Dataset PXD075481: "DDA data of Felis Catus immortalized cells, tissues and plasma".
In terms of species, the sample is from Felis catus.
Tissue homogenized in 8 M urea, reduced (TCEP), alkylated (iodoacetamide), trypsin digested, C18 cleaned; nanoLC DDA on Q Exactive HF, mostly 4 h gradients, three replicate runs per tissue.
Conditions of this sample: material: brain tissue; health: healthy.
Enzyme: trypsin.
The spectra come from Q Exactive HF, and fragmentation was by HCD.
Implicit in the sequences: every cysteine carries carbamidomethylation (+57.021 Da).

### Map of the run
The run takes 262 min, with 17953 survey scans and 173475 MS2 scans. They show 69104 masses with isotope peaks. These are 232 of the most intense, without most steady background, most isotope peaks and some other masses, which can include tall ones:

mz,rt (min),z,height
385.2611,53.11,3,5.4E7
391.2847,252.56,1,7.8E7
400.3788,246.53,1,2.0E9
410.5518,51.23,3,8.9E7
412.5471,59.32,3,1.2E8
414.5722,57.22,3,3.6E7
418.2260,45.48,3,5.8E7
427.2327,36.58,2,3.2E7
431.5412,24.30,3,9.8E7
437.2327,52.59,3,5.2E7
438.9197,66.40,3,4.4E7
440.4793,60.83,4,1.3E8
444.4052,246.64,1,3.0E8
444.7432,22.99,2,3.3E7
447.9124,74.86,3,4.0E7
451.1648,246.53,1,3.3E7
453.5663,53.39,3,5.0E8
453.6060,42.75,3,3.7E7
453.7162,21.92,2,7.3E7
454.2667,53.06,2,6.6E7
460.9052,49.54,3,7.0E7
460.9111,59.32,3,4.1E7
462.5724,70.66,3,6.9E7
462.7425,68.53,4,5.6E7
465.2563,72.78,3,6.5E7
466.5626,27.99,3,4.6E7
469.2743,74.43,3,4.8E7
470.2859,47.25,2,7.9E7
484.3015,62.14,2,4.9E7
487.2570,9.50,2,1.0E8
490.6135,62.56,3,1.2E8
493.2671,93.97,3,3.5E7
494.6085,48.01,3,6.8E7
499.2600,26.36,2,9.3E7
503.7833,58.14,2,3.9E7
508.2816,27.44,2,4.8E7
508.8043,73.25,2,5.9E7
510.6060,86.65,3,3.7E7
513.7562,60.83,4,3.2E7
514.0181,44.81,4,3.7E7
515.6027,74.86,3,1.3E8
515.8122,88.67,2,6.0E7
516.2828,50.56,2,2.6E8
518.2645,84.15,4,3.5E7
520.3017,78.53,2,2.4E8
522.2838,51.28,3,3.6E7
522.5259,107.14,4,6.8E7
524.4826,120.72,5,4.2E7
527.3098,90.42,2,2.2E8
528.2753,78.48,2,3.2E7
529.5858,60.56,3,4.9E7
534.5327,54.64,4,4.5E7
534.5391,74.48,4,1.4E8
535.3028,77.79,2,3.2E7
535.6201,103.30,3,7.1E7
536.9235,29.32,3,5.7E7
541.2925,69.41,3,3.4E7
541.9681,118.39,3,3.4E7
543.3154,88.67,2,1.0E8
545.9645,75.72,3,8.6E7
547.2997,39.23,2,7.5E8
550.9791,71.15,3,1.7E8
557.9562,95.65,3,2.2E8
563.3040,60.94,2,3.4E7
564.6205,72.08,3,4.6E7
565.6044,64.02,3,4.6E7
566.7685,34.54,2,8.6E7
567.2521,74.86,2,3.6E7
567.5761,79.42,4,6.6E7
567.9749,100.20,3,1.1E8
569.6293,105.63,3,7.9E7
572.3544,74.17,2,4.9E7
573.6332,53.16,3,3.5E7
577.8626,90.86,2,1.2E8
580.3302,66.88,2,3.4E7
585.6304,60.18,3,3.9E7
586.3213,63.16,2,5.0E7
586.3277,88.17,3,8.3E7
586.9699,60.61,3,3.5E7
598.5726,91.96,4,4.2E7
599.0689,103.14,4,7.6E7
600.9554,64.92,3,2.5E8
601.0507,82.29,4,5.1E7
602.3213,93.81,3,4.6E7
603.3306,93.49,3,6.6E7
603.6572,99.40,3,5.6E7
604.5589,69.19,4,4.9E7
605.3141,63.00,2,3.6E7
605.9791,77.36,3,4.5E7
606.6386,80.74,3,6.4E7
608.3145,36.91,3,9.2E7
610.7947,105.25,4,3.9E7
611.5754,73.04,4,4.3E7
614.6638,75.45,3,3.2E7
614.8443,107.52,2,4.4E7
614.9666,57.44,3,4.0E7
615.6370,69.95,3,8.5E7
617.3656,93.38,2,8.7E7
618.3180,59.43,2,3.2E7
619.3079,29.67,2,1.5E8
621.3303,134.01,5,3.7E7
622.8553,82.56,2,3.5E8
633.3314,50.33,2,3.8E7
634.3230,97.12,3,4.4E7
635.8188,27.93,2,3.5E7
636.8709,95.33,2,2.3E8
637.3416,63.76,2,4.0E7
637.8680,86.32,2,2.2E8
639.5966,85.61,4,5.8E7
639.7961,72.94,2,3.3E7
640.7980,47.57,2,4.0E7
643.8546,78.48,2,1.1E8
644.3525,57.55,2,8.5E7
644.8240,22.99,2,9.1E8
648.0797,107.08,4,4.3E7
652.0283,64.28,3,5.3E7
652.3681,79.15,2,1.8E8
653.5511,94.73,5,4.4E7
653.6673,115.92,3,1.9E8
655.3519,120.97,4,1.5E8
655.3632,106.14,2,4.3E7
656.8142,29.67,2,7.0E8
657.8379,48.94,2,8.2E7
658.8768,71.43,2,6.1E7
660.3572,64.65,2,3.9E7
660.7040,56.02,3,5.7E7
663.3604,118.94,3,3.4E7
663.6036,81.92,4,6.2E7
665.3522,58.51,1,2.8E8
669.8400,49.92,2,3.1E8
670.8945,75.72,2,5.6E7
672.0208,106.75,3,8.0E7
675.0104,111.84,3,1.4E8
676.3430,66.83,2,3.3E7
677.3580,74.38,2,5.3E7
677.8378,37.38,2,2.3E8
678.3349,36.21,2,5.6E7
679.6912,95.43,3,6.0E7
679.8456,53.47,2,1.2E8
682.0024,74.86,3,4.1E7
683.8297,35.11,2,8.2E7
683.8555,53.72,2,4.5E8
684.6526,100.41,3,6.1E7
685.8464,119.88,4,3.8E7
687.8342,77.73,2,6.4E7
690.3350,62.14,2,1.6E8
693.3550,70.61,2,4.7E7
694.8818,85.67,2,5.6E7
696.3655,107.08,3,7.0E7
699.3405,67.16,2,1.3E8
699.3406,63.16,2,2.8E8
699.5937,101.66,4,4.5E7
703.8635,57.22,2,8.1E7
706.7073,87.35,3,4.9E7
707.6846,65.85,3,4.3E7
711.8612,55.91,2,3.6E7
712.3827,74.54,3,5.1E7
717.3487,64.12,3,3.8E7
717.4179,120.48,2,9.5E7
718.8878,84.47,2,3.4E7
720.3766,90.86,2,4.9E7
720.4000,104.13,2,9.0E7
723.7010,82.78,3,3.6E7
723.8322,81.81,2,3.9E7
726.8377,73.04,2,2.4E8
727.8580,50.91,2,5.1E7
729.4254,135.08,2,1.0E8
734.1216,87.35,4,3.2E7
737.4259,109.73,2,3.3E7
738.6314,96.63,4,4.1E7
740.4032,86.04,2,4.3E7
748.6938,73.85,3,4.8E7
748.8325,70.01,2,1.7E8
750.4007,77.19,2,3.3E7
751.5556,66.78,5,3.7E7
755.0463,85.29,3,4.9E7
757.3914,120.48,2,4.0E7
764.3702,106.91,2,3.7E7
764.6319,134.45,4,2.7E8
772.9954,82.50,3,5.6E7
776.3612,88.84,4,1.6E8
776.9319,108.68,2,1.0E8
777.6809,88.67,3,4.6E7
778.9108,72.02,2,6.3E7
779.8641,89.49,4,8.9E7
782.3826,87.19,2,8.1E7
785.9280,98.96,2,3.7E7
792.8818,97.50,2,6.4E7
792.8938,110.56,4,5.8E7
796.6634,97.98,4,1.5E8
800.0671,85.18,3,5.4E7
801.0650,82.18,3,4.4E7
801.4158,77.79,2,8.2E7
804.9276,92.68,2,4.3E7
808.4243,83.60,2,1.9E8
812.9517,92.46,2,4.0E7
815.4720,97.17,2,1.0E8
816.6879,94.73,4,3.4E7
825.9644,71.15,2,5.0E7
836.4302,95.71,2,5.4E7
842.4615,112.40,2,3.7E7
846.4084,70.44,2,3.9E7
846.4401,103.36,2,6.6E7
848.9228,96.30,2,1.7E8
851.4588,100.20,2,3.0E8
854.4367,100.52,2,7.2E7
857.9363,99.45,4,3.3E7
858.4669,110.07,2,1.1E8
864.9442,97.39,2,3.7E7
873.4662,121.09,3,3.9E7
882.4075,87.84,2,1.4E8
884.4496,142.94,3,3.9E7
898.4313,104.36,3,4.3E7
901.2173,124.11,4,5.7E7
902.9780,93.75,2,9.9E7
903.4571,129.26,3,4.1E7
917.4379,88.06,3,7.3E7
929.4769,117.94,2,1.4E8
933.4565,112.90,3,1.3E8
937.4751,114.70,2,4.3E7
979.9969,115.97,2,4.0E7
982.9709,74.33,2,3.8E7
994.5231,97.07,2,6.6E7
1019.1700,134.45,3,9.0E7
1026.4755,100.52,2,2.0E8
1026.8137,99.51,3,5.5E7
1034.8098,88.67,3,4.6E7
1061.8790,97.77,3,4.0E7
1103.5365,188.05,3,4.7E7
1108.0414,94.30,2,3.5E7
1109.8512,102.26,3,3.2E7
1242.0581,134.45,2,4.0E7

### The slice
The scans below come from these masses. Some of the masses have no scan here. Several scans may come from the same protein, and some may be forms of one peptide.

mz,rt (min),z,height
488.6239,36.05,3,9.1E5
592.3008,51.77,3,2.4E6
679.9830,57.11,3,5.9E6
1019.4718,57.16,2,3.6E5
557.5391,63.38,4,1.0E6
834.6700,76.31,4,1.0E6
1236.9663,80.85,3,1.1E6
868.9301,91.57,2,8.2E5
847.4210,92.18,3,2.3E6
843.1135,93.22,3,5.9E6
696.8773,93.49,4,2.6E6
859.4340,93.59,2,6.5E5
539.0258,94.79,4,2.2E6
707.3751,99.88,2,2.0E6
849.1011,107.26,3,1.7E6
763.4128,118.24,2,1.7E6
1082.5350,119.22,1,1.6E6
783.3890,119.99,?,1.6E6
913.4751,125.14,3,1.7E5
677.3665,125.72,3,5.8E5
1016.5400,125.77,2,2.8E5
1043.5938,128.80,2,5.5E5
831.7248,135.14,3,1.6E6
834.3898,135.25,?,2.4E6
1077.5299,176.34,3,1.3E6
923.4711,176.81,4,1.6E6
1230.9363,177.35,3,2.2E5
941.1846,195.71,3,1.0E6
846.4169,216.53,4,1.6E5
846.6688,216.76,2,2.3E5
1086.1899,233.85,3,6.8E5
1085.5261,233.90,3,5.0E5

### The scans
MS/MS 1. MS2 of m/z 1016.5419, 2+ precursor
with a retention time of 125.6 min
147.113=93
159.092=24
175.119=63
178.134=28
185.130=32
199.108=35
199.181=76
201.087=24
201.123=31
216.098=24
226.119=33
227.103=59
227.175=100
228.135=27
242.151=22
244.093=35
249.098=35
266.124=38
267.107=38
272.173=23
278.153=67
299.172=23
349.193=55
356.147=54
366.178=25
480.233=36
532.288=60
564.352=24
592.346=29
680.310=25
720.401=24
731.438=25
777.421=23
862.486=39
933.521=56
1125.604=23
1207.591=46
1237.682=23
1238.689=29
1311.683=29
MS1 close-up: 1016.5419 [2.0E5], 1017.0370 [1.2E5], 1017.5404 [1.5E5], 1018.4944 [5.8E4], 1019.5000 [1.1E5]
Peptide call: LLVEHQGISFLLAEMAMK at M+2 [98%]
Protein: Medium-chain specific acyl-CoA dehydrogenase, mitochondrial (ALDH1A3, A0ABI7Y1A1)
Ion assignments: 147.113 is y1 | 199.181 is a2 | 227.175 is b2 | 278.153 is y2 | 299.172 is internal QGI | 349.193 is y3 | 366.178 is internal VEH | 480.233 is y4 | 564.352 is a5 | 592.346 is b5 | 680.310 is y6 | 720.401 is b6 | 777.421 is b7 | 1237.682 is b11 | 1238.689 is b11 M+1

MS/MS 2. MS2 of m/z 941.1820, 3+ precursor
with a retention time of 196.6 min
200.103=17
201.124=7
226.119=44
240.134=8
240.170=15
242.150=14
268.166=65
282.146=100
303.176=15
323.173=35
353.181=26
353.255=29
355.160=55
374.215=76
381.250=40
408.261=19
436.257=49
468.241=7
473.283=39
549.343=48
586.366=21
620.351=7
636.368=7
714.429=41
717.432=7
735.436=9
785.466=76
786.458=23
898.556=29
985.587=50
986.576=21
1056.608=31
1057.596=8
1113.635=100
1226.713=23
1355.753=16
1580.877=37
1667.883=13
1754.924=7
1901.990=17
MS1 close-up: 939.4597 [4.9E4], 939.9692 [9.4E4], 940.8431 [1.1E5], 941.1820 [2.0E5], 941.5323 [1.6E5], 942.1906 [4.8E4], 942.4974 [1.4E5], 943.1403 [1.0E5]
Peptide call: LLLAYAYSGRMAGVRPDNVAEVVAGAR at M+2 [55%]
Protein: BTB domain-containing protein (KBTBD11, A0ABI7VX12), if the peptide is right
Ion assignments: 303.176 is y3 | 374.215 is y4 | 436.257 is y9++ | 473.283 is y5 | 1580.877 is y16

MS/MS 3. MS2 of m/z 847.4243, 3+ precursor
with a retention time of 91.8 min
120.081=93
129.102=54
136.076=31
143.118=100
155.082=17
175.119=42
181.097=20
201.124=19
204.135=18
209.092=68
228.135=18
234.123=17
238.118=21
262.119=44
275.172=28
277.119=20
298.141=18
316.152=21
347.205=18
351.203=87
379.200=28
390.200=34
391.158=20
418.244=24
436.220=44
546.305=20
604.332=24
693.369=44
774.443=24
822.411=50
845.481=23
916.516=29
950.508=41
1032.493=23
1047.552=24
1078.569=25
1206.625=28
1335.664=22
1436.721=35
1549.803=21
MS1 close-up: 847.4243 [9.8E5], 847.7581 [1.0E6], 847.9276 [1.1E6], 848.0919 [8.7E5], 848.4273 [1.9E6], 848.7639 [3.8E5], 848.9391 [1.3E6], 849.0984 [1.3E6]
Peptide call: EPGLGFNFELTEQQKEFQATAR [99%]
Protein: Medium-chain specific acyl-CoA dehydrogenase, mitochondrial (ALDH1A3, A0ABI7Y1A1)
Ion assignments: 120.081 is Imm-F | 155.082 is internal PG | 175.119 is y1 | 209.092 is b2-H2O | 228.135 is internal GLG | 234.123 is internal FN-CO | 262.119 is internal FN | 277.119 is internal FE | 347.205 is y3 | 379.200 is b4-H2O | 418.244 is y4 | 436.220 is b5-H2O | 546.305 is y5 | 693.369 is y6 | 822.411 is y7 | 950.508 is y8 | 1078.569 is y9 | 1206.625 is y10 | 1335.664 is y11 | 1436.721 is y12 | 1549.803 is y13
Likely also present: ISDFGQMAAGLTIDAGK [z=2] - 201.124 is b2 | 204.135 is y2 | 275.172 is y3 | 316.152 is b3 | 390.200 is y4 | 604.332 is y6 | 845.481 is y9 | 916.516 is y10 | 1047.552 is y11

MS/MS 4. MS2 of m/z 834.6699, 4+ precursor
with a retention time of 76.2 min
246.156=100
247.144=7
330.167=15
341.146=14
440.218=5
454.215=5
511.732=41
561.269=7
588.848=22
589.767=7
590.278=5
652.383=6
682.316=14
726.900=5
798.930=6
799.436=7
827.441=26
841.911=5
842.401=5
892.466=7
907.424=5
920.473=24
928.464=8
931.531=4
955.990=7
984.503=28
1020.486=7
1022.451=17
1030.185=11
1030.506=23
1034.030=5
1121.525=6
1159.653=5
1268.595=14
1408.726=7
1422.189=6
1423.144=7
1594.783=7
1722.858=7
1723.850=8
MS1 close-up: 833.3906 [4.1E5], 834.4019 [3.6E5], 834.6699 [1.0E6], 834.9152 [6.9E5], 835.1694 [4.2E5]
Peptide call: FVPPRDSEPGADVGAGEGGSFEPAPLRAPLDAR at M+1 [90%]
Protein: BTB domain-containing protein (KBTBD11, A0ABI7VX12)
Ion assignments: 246.156 is y2 | 247.144 is b2 | 341.146 is internal PGAD | 440.218 is internal PGADV | 588.848 is y11++ | 682.316 is internal PPRDSE | 726.900 is y13++ | 798.930 is y15++ | 799.436 is y15++ M+1 | 827.441 is y16++ | 920.473 is y18++ | 955.990 is y19++ | 984.503 is y20++ | 1030.185 is y31+++ | 1030.506 is b31+++ | 1034.030 is y21++ | 1159.653 is y11-NH3 | 1268.595 is b12 | 1422.189 is b29-H2O++

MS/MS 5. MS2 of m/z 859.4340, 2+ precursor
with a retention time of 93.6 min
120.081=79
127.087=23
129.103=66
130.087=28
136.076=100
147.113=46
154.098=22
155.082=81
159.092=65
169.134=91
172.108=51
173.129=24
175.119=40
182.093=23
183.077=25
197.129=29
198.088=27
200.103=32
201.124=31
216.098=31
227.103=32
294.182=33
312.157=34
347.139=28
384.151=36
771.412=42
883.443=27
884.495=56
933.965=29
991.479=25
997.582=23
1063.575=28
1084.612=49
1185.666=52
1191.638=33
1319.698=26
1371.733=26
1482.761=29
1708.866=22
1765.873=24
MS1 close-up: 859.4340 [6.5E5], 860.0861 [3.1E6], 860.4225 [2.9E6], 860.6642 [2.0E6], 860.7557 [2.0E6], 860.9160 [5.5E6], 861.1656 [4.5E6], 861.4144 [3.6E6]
Peptide call: QSMWTSIISSHLATR [99%]
Protein: Dihydropteridine reductase (QDPR, A0ABI7Z0V0)
Ion assignments: 159.092 is Imm-W | 175.119 is y1 | 198.088 is b2-H2O | 216.098 is b2 | 347.139 is b3 | 771.412 is y7 | 884.495 is y8 | 997.582 is y9 | 1084.612 is y10 | 1185.666 is y11 | 1371.733 is y12
Likely also present: QASGGPVDTGPEYQQELERELFK [z=3] - 147.113 is y1 | 200.103 is b2 | 294.182 is y2 | 1063.575 is y8 | 1191.638 is y9 | 1319.698 is y10 | 1482.761 is y11 | 1708.866 is y13 | 1765.873 is y14

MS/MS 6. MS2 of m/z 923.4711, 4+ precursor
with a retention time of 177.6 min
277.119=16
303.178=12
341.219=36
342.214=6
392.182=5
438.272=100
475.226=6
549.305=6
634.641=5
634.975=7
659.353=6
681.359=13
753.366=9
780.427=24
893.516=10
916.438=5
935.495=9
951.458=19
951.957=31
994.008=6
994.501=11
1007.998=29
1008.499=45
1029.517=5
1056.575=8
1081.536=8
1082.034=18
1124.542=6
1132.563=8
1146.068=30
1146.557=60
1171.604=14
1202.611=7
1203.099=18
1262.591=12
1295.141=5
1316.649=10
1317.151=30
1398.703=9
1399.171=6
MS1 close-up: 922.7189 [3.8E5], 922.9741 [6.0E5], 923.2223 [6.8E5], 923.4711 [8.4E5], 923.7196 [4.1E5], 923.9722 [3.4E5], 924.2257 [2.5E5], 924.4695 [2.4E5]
Peptide call: LLEVGSERPVSCALDELFPASEAWVYLALGDQR [60%]
Protein: Ig-like domain-containing protein (ICAM5, A0ABI7Z9L0), if the peptide is right
Ion assignments: 303.178 is y2 | 475.226 is y4 | 659.353 is y6 | 935.495 is y8 | 1081.536 is y19-H2O++ | 1082.034 is y19-H2O++ M+1 | 1398.703 is b13

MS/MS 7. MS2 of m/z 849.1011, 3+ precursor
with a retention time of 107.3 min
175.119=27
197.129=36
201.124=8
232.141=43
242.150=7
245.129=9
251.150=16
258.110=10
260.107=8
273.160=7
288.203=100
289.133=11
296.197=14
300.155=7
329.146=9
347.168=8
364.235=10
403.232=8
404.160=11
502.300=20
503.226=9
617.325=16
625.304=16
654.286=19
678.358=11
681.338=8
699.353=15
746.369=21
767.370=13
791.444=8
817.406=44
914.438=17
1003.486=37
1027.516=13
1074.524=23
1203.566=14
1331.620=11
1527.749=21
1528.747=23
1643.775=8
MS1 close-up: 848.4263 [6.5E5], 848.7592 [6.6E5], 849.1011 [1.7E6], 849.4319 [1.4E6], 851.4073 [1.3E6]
Peptide call: unassigned

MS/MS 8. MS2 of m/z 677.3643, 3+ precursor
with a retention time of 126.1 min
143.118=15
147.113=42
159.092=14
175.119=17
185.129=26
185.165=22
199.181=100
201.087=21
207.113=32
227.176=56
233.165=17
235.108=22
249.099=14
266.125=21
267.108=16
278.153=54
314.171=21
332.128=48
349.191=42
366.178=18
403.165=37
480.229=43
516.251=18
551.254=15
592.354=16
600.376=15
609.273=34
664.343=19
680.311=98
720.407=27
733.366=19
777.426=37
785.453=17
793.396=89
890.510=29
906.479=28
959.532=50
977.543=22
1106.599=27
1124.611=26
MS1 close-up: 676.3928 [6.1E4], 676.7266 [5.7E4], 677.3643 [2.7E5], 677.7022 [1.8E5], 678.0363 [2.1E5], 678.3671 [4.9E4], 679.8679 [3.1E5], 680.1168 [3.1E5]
Peptide call: LLVEHQGISFLLAEMAMK [99%]
Protein: Medium-chain specific acyl-CoA dehydrogenase, mitochondrial (ALDH1A3, A0ABI7Y1A1)
Ion assignments: 147.113 is y1 | 185.129 is internal LA | 199.181 is a2 | 201.087 is internal AE | 207.113 is internal SF-CO | 227.176 is b2 | 235.108 is internal SF | 249.099 is internal EH-H2O | 266.125 is internal HQ | 267.108 is internal EH | 278.153 is y2 | 314.171 is internal LAE | 332.128 is internal AEM | 349.191 is y3 | 366.178 is internal VEH | 403.165 is internal AEMA | 480.229 is y4 | 609.273 is y5 | 680.311 is y6 | 720.407 is b6 | 777.426 is b7 | 793.396 is y7 | 890.510 is b8 | 906.479 is y8 | 959.532 is b9-H2O | 977.543 is b9 | 1106.599 is b10-H2O | 1124.611 is b10

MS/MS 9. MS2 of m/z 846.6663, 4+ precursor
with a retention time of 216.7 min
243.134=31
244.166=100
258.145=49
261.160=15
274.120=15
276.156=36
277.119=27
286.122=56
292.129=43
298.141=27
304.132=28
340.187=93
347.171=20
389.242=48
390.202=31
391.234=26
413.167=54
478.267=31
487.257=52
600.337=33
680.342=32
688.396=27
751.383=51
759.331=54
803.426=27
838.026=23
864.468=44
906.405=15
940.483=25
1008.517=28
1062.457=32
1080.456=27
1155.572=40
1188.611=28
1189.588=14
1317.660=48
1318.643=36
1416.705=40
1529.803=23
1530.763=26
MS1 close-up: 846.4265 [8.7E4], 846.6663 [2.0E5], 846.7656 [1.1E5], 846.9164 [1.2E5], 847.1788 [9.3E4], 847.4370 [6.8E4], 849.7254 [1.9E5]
Peptide call: KSMPEADFSSWTPLEFLVETFHDWIIEK at M+1 [99%]
Protein: Dihydropteridine reductase (QDPR, A0ABI7Z0V0)
Ion assignments: 258.145 is y2-H2O | 276.156 is y2 | 298.141 is internal PEA | 340.187 is internal PLE | 347.171 is b3 | 389.242 is y3 | 390.202 is internal LEF | 413.167 is internal PEAD | 487.257 is internal PLEF | 600.337 is internal PLEFL | 688.396 is y5 | 759.331 is b7 | 803.426 is y6 | 906.405 is b8 | 940.483 is y7 | 1008.517 is y16++ | 1062.457 is b10-H2O | 1080.456 is b10 | 1188.611 is y9 | 1317.660 is y10 | 1416.705 is y11 | 1529.803 is y12

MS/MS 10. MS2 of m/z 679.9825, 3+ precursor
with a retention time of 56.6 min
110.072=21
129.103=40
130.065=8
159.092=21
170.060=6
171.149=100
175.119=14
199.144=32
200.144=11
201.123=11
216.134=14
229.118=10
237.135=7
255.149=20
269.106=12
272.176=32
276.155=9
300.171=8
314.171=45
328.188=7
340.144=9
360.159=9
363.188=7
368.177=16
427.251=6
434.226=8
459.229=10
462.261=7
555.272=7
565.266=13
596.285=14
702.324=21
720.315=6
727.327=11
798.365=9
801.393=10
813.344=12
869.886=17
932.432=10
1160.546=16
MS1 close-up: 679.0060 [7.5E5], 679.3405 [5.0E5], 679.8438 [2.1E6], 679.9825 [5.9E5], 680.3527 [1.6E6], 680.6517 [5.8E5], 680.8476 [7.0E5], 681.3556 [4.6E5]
Peptide call: WLLGETSSASQGDEDMRR [90%]
Protein: Paralemmin-1 (PALM, A0ABI8A4I3)
Ion assignments: 159.092 is Imm-W | 175.119 is y1 | 272.176 is a2 | 300.171 is b2 | 462.261 is y3 | 720.315 is y13++ | 813.344 is y15++ | 869.886 is y16++

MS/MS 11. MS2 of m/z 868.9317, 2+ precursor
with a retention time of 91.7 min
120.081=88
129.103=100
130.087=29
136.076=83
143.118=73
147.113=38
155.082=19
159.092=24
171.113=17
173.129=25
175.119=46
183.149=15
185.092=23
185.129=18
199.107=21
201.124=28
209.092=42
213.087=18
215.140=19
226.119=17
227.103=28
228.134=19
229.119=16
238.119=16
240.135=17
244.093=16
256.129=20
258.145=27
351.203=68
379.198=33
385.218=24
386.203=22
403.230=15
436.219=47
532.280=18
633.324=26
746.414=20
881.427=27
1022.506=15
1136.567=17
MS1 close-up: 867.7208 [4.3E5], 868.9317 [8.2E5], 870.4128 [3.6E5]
Against scan 3, this peptide measures about 803.40 Da lighter. Shifted by that mass: scan 3's y10 to 403.230 (y3 here), y12 to 633.324 (y5 here), y13 to 746.414 (y6 here).
Peptide call: EPGLGFNFELTEQQK [99%]
Protein: Medium-chain specific acyl-CoA dehydrogenase, mitochondrial (ALDH1A3, A0ABI7Y1A1)
Ion assignments: 120.081 is Imm-F | 129.103 is y1-H2O | 130.087 is y1-NH3 | 143.118 is internal GL-CO | 147.113 is y1 | 155.082 is internal PG | 171.113 is internal GL | 199.107 is a2 | 209.092 is b2-H2O | 215.140 is internal LT | 227.103 is b2 | 228.134 is internal GLG | 256.129 is a3 | 258.145 is y2-NH3 | 379.198 is b4-H2O | 385.218 is y3-H2O | 386.203 is y3-NH3 | 403.230 is y3 | 436.219 is b5-H2O | 532.280 is y4 | 633.324 is y5 | 746.414 is y6 | 1022.506 is y8 | 1136.567 is y9

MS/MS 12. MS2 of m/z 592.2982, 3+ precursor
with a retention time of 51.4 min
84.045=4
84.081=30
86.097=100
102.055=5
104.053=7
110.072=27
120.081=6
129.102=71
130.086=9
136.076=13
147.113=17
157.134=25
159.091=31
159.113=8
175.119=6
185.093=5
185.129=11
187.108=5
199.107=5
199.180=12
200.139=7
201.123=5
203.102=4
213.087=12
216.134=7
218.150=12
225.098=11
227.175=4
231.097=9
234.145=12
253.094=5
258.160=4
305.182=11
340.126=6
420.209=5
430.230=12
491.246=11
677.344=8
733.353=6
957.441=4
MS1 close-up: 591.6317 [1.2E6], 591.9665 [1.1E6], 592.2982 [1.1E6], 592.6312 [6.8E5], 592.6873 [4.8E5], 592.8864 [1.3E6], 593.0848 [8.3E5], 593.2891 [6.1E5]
Peptide call: HSLECTLILTEGDSAK at M+1 [80%] or TEFTLRNFSSAKDMK [5%]
Ion assignments, taking the likeliest candidate: 84.045 is Imm-E-H2O | 84.081 is Imm-K-NH3 | 86.097 is Imm-L/I | 102.055 is Imm-E | 110.072 is Imm-H | 129.102 is y1-H2O | 130.086 is y1-NH3 | 147.113 is y1 | 200.139 is y2-H2O | 201.123 is y2-NH3 | 218.150 is y2 | 225.098 is b2 | 305.182 is y3 | 420.209 is y4

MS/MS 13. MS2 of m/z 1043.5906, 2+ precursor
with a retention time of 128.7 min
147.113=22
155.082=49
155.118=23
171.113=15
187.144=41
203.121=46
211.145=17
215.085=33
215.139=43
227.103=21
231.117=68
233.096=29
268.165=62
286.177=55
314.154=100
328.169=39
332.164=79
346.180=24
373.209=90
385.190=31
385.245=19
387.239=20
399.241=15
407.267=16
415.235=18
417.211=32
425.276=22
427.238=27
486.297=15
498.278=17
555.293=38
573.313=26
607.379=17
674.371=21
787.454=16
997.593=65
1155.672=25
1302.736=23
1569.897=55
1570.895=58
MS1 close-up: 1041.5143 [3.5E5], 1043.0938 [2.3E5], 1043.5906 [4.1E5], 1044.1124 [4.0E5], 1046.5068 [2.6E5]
Peptide call: unidentified
A peptide near this m/z would explain some peaks: VMTIAPGLFGTPLLTSLPEK [z=2] - 147.113 is y1 | 231.117 is b2 | 332.164 is b3 | 373.209 is y3 | 674.371 is y6 | 787.454 is y7 | 997.593 is y9 | 1302.736 is y12 | 1569.897 is y15

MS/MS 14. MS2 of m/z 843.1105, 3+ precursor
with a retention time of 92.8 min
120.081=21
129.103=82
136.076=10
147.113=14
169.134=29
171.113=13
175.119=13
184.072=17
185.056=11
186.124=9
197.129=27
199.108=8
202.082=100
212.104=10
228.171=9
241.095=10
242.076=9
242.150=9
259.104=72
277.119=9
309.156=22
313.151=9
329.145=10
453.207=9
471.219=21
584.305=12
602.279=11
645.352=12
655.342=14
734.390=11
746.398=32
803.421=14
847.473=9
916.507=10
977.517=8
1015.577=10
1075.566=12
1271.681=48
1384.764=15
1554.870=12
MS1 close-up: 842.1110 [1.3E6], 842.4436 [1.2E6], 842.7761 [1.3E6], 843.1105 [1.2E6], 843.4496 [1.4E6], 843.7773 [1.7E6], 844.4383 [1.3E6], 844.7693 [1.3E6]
Peptide call: NSGMPSGSAAIAVLPVTLDTPMNRK [90%]
Protein: Dihydropteridine reductase (QDPR, A0ABI7Z0V0)
Ion assignments: 129.103 is y1-H2O | 147.113 is y1 | 169.134 is internal PV-CO | 171.113 is internal AV | 184.072 is b2-H2O | 185.056 is b2-NH3 | 197.129 is internal PV | 199.108 is internal TP | 202.082 is b2 | 241.095 is b3-H2O | 242.076 is b3-NH3 | 259.104 is b3 | 329.145 is internal PSGS | 471.219 is internal PSGSAA | 645.352 is y5 | 746.398 is y6 | 1075.566 is y9 | 1271.681 is y11 | 1384.764 is y12 | 1554.870 is y14

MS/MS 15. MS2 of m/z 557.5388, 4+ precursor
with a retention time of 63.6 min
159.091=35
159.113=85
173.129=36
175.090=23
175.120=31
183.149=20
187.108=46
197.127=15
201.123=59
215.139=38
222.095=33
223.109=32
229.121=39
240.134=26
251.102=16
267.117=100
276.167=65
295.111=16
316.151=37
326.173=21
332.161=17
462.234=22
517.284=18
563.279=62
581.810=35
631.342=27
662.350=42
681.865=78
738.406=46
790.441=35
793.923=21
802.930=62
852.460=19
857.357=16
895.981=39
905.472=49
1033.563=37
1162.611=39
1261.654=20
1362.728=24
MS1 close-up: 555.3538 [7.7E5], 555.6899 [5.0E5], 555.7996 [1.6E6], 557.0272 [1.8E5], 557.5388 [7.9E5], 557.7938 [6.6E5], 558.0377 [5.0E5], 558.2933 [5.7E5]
Peptide call: AAMYSVEITVEKDKVTGETR [99%]
Protein: Paralemmin-1 (PALM, A0ABI8A4I3)
Ion assignments: 159.113 is internal SV-CO | 173.129 is internal TV-CO | 175.120 is y1 | 187.108 is internal SV | 197.127 is internal IT-H2O | 201.123 is internal TV | 215.139 is internal IT | 223.109 is y4-NH3++ | 229.121 is internal VE | 251.102 is internal YS | 267.117 is internal MY-CO | 276.167 is y2 | 295.111 is internal MY | 316.151 is internal SVE | 462.234 is y4 | 517.284 is y9++ | 563.279 is y5 | 581.810 is y10++ | 631.342 is y11++ | 662.350 is y6 | 681.865 is y12++ | 738.406 is y13++ | 790.441 is y7 | 793.923 is y14-H2O++ | 802.930 is y14++ | 852.460 is y15++ | 895.981 is y16++ | 905.472 is y8 | 1033.563 is y9 | 1162.611 is y10 | 1362.728 is y12

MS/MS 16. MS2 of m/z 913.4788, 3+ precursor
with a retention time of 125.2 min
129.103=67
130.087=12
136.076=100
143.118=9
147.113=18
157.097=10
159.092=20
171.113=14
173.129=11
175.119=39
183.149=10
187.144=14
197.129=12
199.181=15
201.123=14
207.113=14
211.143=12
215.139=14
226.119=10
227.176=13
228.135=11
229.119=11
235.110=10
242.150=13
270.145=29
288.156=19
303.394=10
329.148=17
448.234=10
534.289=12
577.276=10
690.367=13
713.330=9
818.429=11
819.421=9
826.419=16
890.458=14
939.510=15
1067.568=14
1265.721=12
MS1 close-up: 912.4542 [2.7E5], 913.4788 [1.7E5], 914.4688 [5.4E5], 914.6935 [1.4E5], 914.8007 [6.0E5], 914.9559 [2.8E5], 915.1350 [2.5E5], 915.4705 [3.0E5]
Peptide call: NRPNSGSLIQVVTTEGKTELTLAYF [90%]
Protein: Dihydropteridine reductase (QDPR, A0ABI7Z0V0)
Ion assignments: 136.076 is Imm-Y | 329.148 is y2 | 534.289 is b10++ | 713.330 is b7 | 818.429 is b16-H2O++ | 826.419 is b8 | 939.510 is b9 | 1067.568 is b10 | 1265.721 is b12

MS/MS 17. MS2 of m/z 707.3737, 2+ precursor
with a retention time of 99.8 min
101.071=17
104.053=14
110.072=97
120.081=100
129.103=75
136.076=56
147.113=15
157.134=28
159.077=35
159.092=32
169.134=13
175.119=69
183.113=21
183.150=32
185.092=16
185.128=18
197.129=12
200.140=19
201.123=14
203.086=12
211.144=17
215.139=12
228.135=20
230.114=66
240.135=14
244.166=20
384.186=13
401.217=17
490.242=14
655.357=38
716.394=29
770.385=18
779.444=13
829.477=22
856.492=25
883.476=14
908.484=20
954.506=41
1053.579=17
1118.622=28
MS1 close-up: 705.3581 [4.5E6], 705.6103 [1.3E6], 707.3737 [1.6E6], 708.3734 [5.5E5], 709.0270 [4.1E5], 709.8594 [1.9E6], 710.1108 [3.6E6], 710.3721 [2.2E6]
Peptide call: SAAMVALDGFIYR [99%]
Protein: BTB domain-containing protein (KBTBD11, A0ABI7VX12)
Ion assignments: 104.053 is Imm-M | 120.081 is Imm-F | 136.076 is Imm-Y | 157.134 is internal AL-CO | 159.077 is b2 | 175.119 is y1 | 185.128 is internal AL | 203.086 is internal AM | 230.114 is b3 | 655.357 is y5 | 770.385 is y6 | 883.476 is y7 | 954.506 is y8 | 1053.579 is y9

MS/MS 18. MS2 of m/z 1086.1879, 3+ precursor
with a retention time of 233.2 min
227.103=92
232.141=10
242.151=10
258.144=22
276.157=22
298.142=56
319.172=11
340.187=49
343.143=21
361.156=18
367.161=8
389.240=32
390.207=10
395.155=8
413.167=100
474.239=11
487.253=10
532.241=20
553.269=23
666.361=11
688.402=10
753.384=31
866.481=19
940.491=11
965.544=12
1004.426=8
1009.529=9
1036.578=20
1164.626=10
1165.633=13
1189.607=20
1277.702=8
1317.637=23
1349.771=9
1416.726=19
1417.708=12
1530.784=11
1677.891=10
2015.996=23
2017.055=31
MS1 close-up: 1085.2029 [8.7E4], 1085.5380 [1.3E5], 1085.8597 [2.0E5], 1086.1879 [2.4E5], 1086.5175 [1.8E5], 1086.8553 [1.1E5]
Peptide call: SMPEADFSSWTPLEFLVETFHDWIIEK at M+2 [60%]
Protein: Dihydropteridine reductase (QDPR, A0ABI7Z0V0), if the peptide is right
Ion assignments: 258.144 is y2-H2O | 276.157 is y2 | 389.240 is y3 | 688.402 is y5 | 940.491 is y7 | 1317.637 is y10 | 1416.726 is y11

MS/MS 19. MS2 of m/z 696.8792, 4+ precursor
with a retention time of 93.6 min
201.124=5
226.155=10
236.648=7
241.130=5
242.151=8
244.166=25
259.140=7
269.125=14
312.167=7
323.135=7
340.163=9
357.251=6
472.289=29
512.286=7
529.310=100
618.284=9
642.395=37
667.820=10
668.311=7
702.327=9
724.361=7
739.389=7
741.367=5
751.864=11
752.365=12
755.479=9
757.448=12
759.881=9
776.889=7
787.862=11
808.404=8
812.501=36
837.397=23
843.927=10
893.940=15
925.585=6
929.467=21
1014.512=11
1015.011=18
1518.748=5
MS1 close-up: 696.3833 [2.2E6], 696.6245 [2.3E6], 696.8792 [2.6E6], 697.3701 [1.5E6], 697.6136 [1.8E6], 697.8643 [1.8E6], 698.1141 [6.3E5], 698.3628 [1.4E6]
Peptide call: GNPAPSVHCARPDSGAVLALGLLGPVTR at M+2 [90%]
Protein: Ig-like domain-containing protein (ICAM5, A0ABI7Z9L0)
Ion assignments: 201.124 is internal VT | 236.648 is y4++ | 241.130 is a3 | 242.151 is internal ALG | 259.140 is y2-NH3 | 269.125 is b3 | 312.167 is a4 | 323.135 is b4-NH3 | 340.163 is b4 | 472.289 is y4 | 512.286 is y5-NH3 | 529.310 is y5 | 642.395 is y6 | 755.479 is y7 | 787.862 is b16++ | 812.501 is y8 | 837.397 is b17++ | 893.940 is b18++ | 925.585 is y9 | 1014.512 is b21++ | 1015.011 is b21++ M+1

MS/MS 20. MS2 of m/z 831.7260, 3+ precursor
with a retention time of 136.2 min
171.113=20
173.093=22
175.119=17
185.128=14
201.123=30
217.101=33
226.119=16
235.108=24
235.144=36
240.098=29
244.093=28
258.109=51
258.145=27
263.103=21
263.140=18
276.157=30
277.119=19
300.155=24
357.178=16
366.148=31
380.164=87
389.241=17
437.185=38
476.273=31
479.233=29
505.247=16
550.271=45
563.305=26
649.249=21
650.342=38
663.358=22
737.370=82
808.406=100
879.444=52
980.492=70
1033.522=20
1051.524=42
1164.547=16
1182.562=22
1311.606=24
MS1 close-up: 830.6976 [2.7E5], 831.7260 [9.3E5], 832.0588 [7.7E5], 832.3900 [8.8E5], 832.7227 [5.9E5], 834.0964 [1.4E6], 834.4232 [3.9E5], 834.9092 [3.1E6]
Peptide call: no reliable match

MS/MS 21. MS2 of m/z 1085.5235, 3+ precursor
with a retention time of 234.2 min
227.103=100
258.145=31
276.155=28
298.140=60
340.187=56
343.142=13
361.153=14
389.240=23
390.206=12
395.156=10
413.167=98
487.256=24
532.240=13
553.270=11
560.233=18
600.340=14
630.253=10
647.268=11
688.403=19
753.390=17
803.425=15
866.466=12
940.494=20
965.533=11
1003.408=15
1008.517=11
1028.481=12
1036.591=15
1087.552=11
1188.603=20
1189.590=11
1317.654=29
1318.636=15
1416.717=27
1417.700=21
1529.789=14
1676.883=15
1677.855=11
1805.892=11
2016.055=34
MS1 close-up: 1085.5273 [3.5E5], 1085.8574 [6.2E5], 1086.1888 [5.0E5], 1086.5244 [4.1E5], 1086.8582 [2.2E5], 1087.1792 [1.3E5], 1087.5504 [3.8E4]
Peptide call: SMPEADFSSWTPLEFLVETFHDWIIEK [99%]
Protein: Dihydropteridine reductase (QDPR, A0ABI7Z0V0)
Ion assignments: 258.145 is y2-H2O | 276.155 is y2 | 298.140 is internal PEA | 340.187 is internal PLE | 343.142 is internal SSW-H2O | 361.153 is internal SSW | 389.240 is y3 | 390.206 is internal LEF | 413.167 is internal PEAD | 487.256 is internal PLEF | 560.233 is internal PEADF | 600.340 is internal PLEFL | 647.268 is internal PEADFS | 688.403 is y5 | 803.425 is y6 | 940.494 is y7 | 1008.517 is y16++ | 1087.552 is y8 | 1188.603 is y9 | 1317.654 is y10 | 1416.717 is y11 | 1529.789 is y12 | 1676.883 is y13 | 1805.892 is y14 | 2016.055 is y16

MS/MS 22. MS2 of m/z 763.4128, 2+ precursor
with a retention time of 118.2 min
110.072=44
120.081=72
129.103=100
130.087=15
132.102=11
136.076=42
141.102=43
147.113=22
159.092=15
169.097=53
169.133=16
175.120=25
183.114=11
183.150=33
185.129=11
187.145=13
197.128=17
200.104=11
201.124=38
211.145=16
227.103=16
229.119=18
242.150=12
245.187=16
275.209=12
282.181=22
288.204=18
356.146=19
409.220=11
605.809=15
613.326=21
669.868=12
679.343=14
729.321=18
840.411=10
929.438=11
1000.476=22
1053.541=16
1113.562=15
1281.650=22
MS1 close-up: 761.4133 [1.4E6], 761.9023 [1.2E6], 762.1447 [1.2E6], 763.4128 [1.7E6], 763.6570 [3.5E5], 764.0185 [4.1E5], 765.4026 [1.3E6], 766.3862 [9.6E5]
Peptide call: APIASIHSFELDLL [90%]
Protein: Protein AF1q (MLLT11, A0ABI8A509)
Ion assignments: 110.072 is Imm-H | 120.081 is Imm-F | 132.102 is y1 | 141.102 is a2 | 169.097 is b2 | 245.187 is y2 | 282.181 is b3 | 409.220 is internal ASIH | 1053.541 is b10 | 1281.650 is b12

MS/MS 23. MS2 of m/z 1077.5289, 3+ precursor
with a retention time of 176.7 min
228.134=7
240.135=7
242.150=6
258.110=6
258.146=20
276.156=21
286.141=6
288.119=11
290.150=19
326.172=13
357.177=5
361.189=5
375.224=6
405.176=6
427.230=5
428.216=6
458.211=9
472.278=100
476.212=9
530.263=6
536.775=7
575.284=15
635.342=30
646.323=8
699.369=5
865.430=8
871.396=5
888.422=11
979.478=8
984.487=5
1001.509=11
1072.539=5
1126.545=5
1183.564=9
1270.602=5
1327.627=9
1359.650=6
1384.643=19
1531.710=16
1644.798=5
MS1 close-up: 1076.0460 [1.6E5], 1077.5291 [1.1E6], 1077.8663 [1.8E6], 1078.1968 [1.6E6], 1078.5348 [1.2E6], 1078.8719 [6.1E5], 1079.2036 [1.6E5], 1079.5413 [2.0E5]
Peptide call: AFAADVANQLATDAVQIFGGSGFNTEYPVEK [99%]
Protein: Medium-chain specific acyl-CoA dehydrogenase, mitochondrial (ALDH1A3, A0ABI7Y1A1)
Ion assignments: 228.134 is internal VQ | 242.150 is internal QL | 258.110 is internal AAD | 258.146 is y2-H2O | 276.156 is y2 | 286.141 is internal ADV | 288.119 is internal ATD | 290.150 is b3 | 326.172 is internal PVE | 357.177 is internal AADV | 361.189 is b4 | 375.224 is y3 | 405.176 is internal FAAD | 427.230 is internal ANQL | 472.278 is y4 | 476.212 is b5 | 575.284 is b6 | 635.342 is y5 | 646.323 is b7 | 865.430 is y7 | 871.396 is b9-NH3 | 888.422 is b9 | 979.478 is y8 | 984.487 is b10-NH3 | 1001.509 is b10 | 1072.539 is b11 | 1126.545 is y9 | 1183.564 is y10 | 1270.602 is y11 | 1327.627 is y12 | 1359.650 is b14 | 1384.643 is y13 | 1531.710 is y14 | 1644.798 is y15

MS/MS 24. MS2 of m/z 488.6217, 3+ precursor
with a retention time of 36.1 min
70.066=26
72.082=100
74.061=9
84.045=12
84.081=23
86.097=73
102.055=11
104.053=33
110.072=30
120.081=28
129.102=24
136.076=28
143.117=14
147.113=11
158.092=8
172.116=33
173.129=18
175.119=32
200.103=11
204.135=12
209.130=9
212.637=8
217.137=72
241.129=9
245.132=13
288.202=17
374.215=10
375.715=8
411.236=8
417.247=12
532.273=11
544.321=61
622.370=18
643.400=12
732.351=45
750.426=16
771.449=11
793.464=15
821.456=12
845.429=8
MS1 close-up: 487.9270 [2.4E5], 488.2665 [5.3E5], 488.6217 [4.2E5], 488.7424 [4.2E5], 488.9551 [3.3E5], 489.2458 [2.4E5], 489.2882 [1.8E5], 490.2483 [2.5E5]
Peptide call: TRPPVAAGAVGLAQR [99%]
Protein: Medium-chain specific acyl-CoA dehydrogenase, mitochondrial (ALDH1A3, A0ABI7Y1A1)
Ion assignments: 70.066 is Imm-P | 72.082 is Imm-V | 74.061 is a1 | 84.045 is Imm-Q-NH3 | 86.097 is Imm-L/I | 158.092 is y1-NH3 | 175.119 is y1 | 200.103 is internal AQ | 241.129 is b2-NH3 | 374.215 is y3 | 375.715 is b8++ | 411.236 is b9++ | 544.321 is y5 | 622.370 is b6 | 750.426 is b8 | 771.449 is y8 | 793.464 is a9 | 821.456 is b9

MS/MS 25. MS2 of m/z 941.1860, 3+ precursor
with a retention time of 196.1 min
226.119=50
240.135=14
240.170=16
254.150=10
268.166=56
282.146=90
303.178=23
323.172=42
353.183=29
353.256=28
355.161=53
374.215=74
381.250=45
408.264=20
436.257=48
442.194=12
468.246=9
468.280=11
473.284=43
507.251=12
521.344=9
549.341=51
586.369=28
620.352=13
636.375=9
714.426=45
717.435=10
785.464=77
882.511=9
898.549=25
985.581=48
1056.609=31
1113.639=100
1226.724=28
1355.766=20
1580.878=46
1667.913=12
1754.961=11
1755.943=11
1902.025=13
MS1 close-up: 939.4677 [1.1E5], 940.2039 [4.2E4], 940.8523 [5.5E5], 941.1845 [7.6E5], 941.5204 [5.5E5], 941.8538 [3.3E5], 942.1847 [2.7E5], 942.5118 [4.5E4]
Peptide call: LLLAYAYSGRMAGVRPDNVAEVVAGAR at M+2 [55%]
Protein: BTB domain-containing protein (KBTBD11, A0ABI7VX12), if the peptide is right
Ion assignments: 303.178 is y3 | 374.215 is y4 | 436.257 is y9++ | 473.284 is y5

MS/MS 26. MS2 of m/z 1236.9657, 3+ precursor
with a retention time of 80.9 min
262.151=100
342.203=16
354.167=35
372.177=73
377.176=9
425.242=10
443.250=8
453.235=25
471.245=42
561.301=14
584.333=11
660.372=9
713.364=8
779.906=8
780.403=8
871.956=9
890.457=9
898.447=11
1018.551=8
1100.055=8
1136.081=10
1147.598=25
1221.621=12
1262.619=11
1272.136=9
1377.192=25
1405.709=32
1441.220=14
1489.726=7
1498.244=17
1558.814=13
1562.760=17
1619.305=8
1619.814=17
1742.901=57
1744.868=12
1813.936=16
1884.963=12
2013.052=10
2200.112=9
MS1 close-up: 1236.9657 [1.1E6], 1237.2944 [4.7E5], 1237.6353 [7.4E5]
Peptide call: EIEVLENAGPLTTAAGEGAAAPSPAKDEKTEVALDSR at M+1 [99%]
Protein: Paralemmin-1 (PALM, A0ABI8A4I3)
Ion assignments: 262.151 is y2 | 342.203 is internal IEV | 354.167 is b3-H2O | 372.177 is b3 | 377.176 is y3 | 443.250 is a4 | 453.235 is b4-H2O | 471.245 is b4 | 561.301 is y5 | 584.333 is b5 | 660.372 is y6 | 713.364 is b6 | 779.906 is y14++ | 780.403 is y14++ M+1 | 871.956 is y16++ | 890.457 is y8 | 898.447 is b8 | 1018.551 is y9 | 1100.055 is y22++ | 1147.598 is y10 | 1221.621 is y25++ | 1262.619 is y11 | 1272.136 is y26++ | 1377.192 is y28++ | 1405.709 is y29++ | 1441.220 is y30++ | 1489.726 is y31-NH3++ | 1498.244 is y31++ | 1558.814 is y14 | 1562.760 is y32++ | 1619.305 is y33++ | 1619.814 is y33++ M+1 | 1742.901 is y16 | 1813.936 is y17 | 1884.963 is y18 | 2013.052 is y20

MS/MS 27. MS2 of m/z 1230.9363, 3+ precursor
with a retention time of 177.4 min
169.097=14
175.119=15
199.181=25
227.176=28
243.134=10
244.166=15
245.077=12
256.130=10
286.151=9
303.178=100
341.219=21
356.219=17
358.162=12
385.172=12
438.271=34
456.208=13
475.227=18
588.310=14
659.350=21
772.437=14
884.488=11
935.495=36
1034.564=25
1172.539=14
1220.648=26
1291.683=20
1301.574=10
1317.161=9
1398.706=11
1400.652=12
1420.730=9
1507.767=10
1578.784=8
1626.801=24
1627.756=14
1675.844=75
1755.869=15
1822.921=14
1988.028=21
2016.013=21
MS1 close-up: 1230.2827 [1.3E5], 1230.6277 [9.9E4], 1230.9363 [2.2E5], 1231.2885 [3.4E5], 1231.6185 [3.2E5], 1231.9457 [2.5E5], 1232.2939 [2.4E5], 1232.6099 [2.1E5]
Peptide call: LLEVGSERPVSCALDELFPASEAWVYLALGDQR [90%]
Protein: Ig-like domain-containing protein (ICAM5, A0ABI7Z9L0)
Ion assignments: 169.097 is internal PA | 175.119 is y1 | 199.181 is a2 | 227.176 is b2 | 243.134 is internal LE | 245.077 is internal DE | 256.130 is internal PAS | 286.151 is y2-NH3 | 303.178 is y2 | 356.219 is b3 | 358.162 is internal LDE | 385.172 is internal PASE | 456.208 is internal PASEA | 475.227 is y4 | 588.310 is y5 | 659.350 is y6 | 772.437 is y7 | 884.488 is b8 | 935.495 is y8 | 1034.564 is y9 | 1220.648 is y10 | 1291.683 is y11 | 1398.706 is b13 | 1420.730 is y12 | 1507.767 is y13 | 1578.784 is y14 | 1675.844 is y15 | 1755.869 is b16 | 1822.921 is y16 | 1988.028 is a18 | 2016.013 is b18

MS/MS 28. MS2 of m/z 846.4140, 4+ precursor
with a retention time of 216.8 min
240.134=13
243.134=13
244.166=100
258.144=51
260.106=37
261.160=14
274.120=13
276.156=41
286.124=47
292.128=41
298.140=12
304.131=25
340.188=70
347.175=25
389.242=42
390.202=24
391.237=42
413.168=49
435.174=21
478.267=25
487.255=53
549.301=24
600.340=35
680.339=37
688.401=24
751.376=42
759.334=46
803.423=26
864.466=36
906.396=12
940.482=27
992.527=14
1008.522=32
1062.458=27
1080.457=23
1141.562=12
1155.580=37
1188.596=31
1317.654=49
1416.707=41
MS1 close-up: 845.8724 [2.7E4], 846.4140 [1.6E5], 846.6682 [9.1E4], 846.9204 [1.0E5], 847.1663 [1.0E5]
Relative to scan 21, the neutral mass is about 128.08 Da heavier. The peaks in common include that scan's y3, y5, y6, y7, y9, y10, y11 and y16++.
Peptide call: KSMPEADFSSWTPLEFLVETFHDWIIEK [90%]
Protein: Dihydropteridine reductase (QDPR, A0ABI7Z0V0)
Ion assignments: 258.144 is y2-H2O | 276.156 is y2 | 298.140 is internal PEA | 347.175 is b3 | 389.242 is y3 | 390.202 is internal LEF | 413.168 is internal PEAD | 487.255 is internal PLEF | 600.340 is internal PLEFL | 688.401 is y5 | 759.334 is b7 | 803.423 is y6 | 906.396 is b8 | 940.482 is y7 | 1008.522 is y16++ | 1062.458 is b10-H2O | 1080.457 is b10 | 1188.596 is y9 | 1317.654 is y10 | 1416.707 is y11
Likely also present: ATMMLTVGGTAYAIYQLAMASFPK [z=3] - 244.166 is y2 | 304.131 is b3 | 435.174 is b4 | 478.267 is y4 | 549.301 is y5 | 680.339 is y6 | 751.376 is y7 | 864.466 is y8 | 1155.580 is y10

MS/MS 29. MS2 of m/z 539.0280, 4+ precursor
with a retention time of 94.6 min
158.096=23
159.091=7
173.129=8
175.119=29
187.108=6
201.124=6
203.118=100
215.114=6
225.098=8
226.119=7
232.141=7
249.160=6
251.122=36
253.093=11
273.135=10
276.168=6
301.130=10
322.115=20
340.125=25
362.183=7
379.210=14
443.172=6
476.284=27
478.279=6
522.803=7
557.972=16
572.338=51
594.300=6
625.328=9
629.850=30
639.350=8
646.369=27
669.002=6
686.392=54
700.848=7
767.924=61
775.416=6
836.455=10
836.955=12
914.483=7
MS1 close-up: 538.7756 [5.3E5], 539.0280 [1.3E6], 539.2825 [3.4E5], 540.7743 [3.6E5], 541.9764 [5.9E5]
Peptide call: FMSDHYLDVLREPAVFGR at M+1 [99%]
Protein: BTB domain-containing protein (KBTBD11, A0ABI7VX12)
Ion assignments: 175.119 is y1 | 215.114 is y2-NH3 | 225.098 is internal DH-CO | 232.141 is y2 | 251.122 is a2 | 253.093 is internal DH | 273.135 is internal HY-CO | 301.130 is internal HY | 322.115 is internal SDH-H2O | 340.125 is internal SDH | 362.183 is y3-NH3 | 379.210 is y3 | 478.279 is y4 | 522.803 is y9++ | 557.972 is y14+++ | 572.338 is y10++ | 625.328 is y16+++ | 629.850 is y11++ | 646.369 is y6 | 669.002 is y17+++ | 686.392 is y12++ | 767.924 is y13++ | 775.416 is y7 | 836.455 is y14++ | 836.955 is y14++ M+1 | 914.483 is y8-NH3

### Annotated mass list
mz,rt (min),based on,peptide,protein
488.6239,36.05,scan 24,TRPPVAAGAVGLAQR,ALDH1A3
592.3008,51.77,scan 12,HSLECTLILTEGDSAK at M+1 (uncertain),-
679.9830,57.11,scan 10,WLLGETSSASQGDEDMRR,PALM
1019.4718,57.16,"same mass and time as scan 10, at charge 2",WLLGETSSASQGDEDMRR,PALM
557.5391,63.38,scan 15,AAMYSVEITVEKDKVTGETR,PALM
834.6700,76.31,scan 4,FVPPRDSEPGADVGAGEGGSFEPAPLRAPLDAR at M+1,KBTBD11
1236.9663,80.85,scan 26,EIEVLENAGPLTTAAGEGAAAPSPAKDEKTEVALDSR at M+1,PALM
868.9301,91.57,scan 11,EPGLGFNFELTEQQK,ALDH1A3
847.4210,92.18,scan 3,EPGLGFNFELTEQQKEFQATAR,ALDH1A3
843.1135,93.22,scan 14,NSGMPSGSAAIAVLPVTLDTPMNRK,QDPR
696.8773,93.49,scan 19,GNPAPSVHCARPDSGAVLALGLLGPVTR at M+2,ICAM5
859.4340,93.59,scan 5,QSMWTSIISSHLATR,QDPR
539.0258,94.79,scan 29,FMSDHYLDVLREPAVFGR at M+1,KBTBD11
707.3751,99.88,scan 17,SAAMVALDGFIYR,KBTBD11
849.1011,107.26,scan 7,no label,-
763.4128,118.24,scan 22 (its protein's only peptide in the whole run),APIASIHSFELDLL,MLLT11 (rests on one peptide)
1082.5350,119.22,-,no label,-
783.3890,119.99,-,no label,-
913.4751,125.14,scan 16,NRPNSGSLIQVVTTEGKTELTLAYF,QDPR
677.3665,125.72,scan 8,LLVEHQGISFLLAEMAMK,ALDH1A3
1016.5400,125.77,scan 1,LLVEHQGISFLLAEMAMK at M+2,ALDH1A3
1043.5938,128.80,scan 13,no label,-
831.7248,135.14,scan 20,no label,-
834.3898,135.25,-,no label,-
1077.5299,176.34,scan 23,AFAADVANQLATDAVQIFGGSGFNTEYPVEK,ALDH1A3
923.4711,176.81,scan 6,LLEVGSERPVSCALDELFPASEAWVYLALGDQR (uncertain),"ICAM5, if the peptide is right"
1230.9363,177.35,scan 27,LLEVGSERPVSCALDELFPASEAWVYLALGDQR,ICAM5
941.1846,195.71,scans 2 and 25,LLLAYAYSGRMAGVRPDNVAEVVAGAR at M+2 (uncertain),"KBTBD11, if the peptide is right"
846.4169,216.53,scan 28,KSMPEADFSSWTPLEFLVETFHDWIIEK,QDPR
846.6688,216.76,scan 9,KSMPEADFSSWTPLEFLVETFHDWIIEK at M+1,QDPR
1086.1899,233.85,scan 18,SMPEADFSSWTPLEFLVETFHDWIIEK at M+2 (uncertain),"QDPR, if the peptide is right"
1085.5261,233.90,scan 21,SMPEADFSSWTPLEFLVETFHDWIIEK,QDPR

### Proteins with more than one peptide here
- Scans 1, 3, 8, 11, 23 and 24: 5 peptides of Medium-chain specific acyl-CoA dehydrogenase, mitochondrial (ALDH1A3, A0ABI7Y1A1). These scans cover residues 92-113, 340-354, 372-389 and 419-449 of its 481 residues.
- Scans 4, 17 and 29: 3 peptides of BTB domain-containing protein (KBTBD11, A0ABI7VX12). These scans cover residues 313-330, 547-559 and 630-662 of its 684 residues. Scans 2 and 25 may belong here too.
- Scans 5, 9, 14, 16, 21 and 28: 5 peptides of Dihydropteridine reductase (QDPR, A0ABI7Z0V0). These scans cover residues 108-122 and 166-242 of its 242 residues. Scan 18 may belong here too.
- Scans 10, 15 and 26: 3 peptides of Paralemmin-1 (PALM, A0ABI8A4I3). These scans cover residues 54-71, 93-129 and 178-197 of its 398 residues.
- Scans 19 and 27: 2 peptides of Ig-like domain-containing protein (ICAM5, A0ABI7Z9L0). These scans cover residues 238-270 and 435-462 of its 927 residues. Scan 6 may belong here too.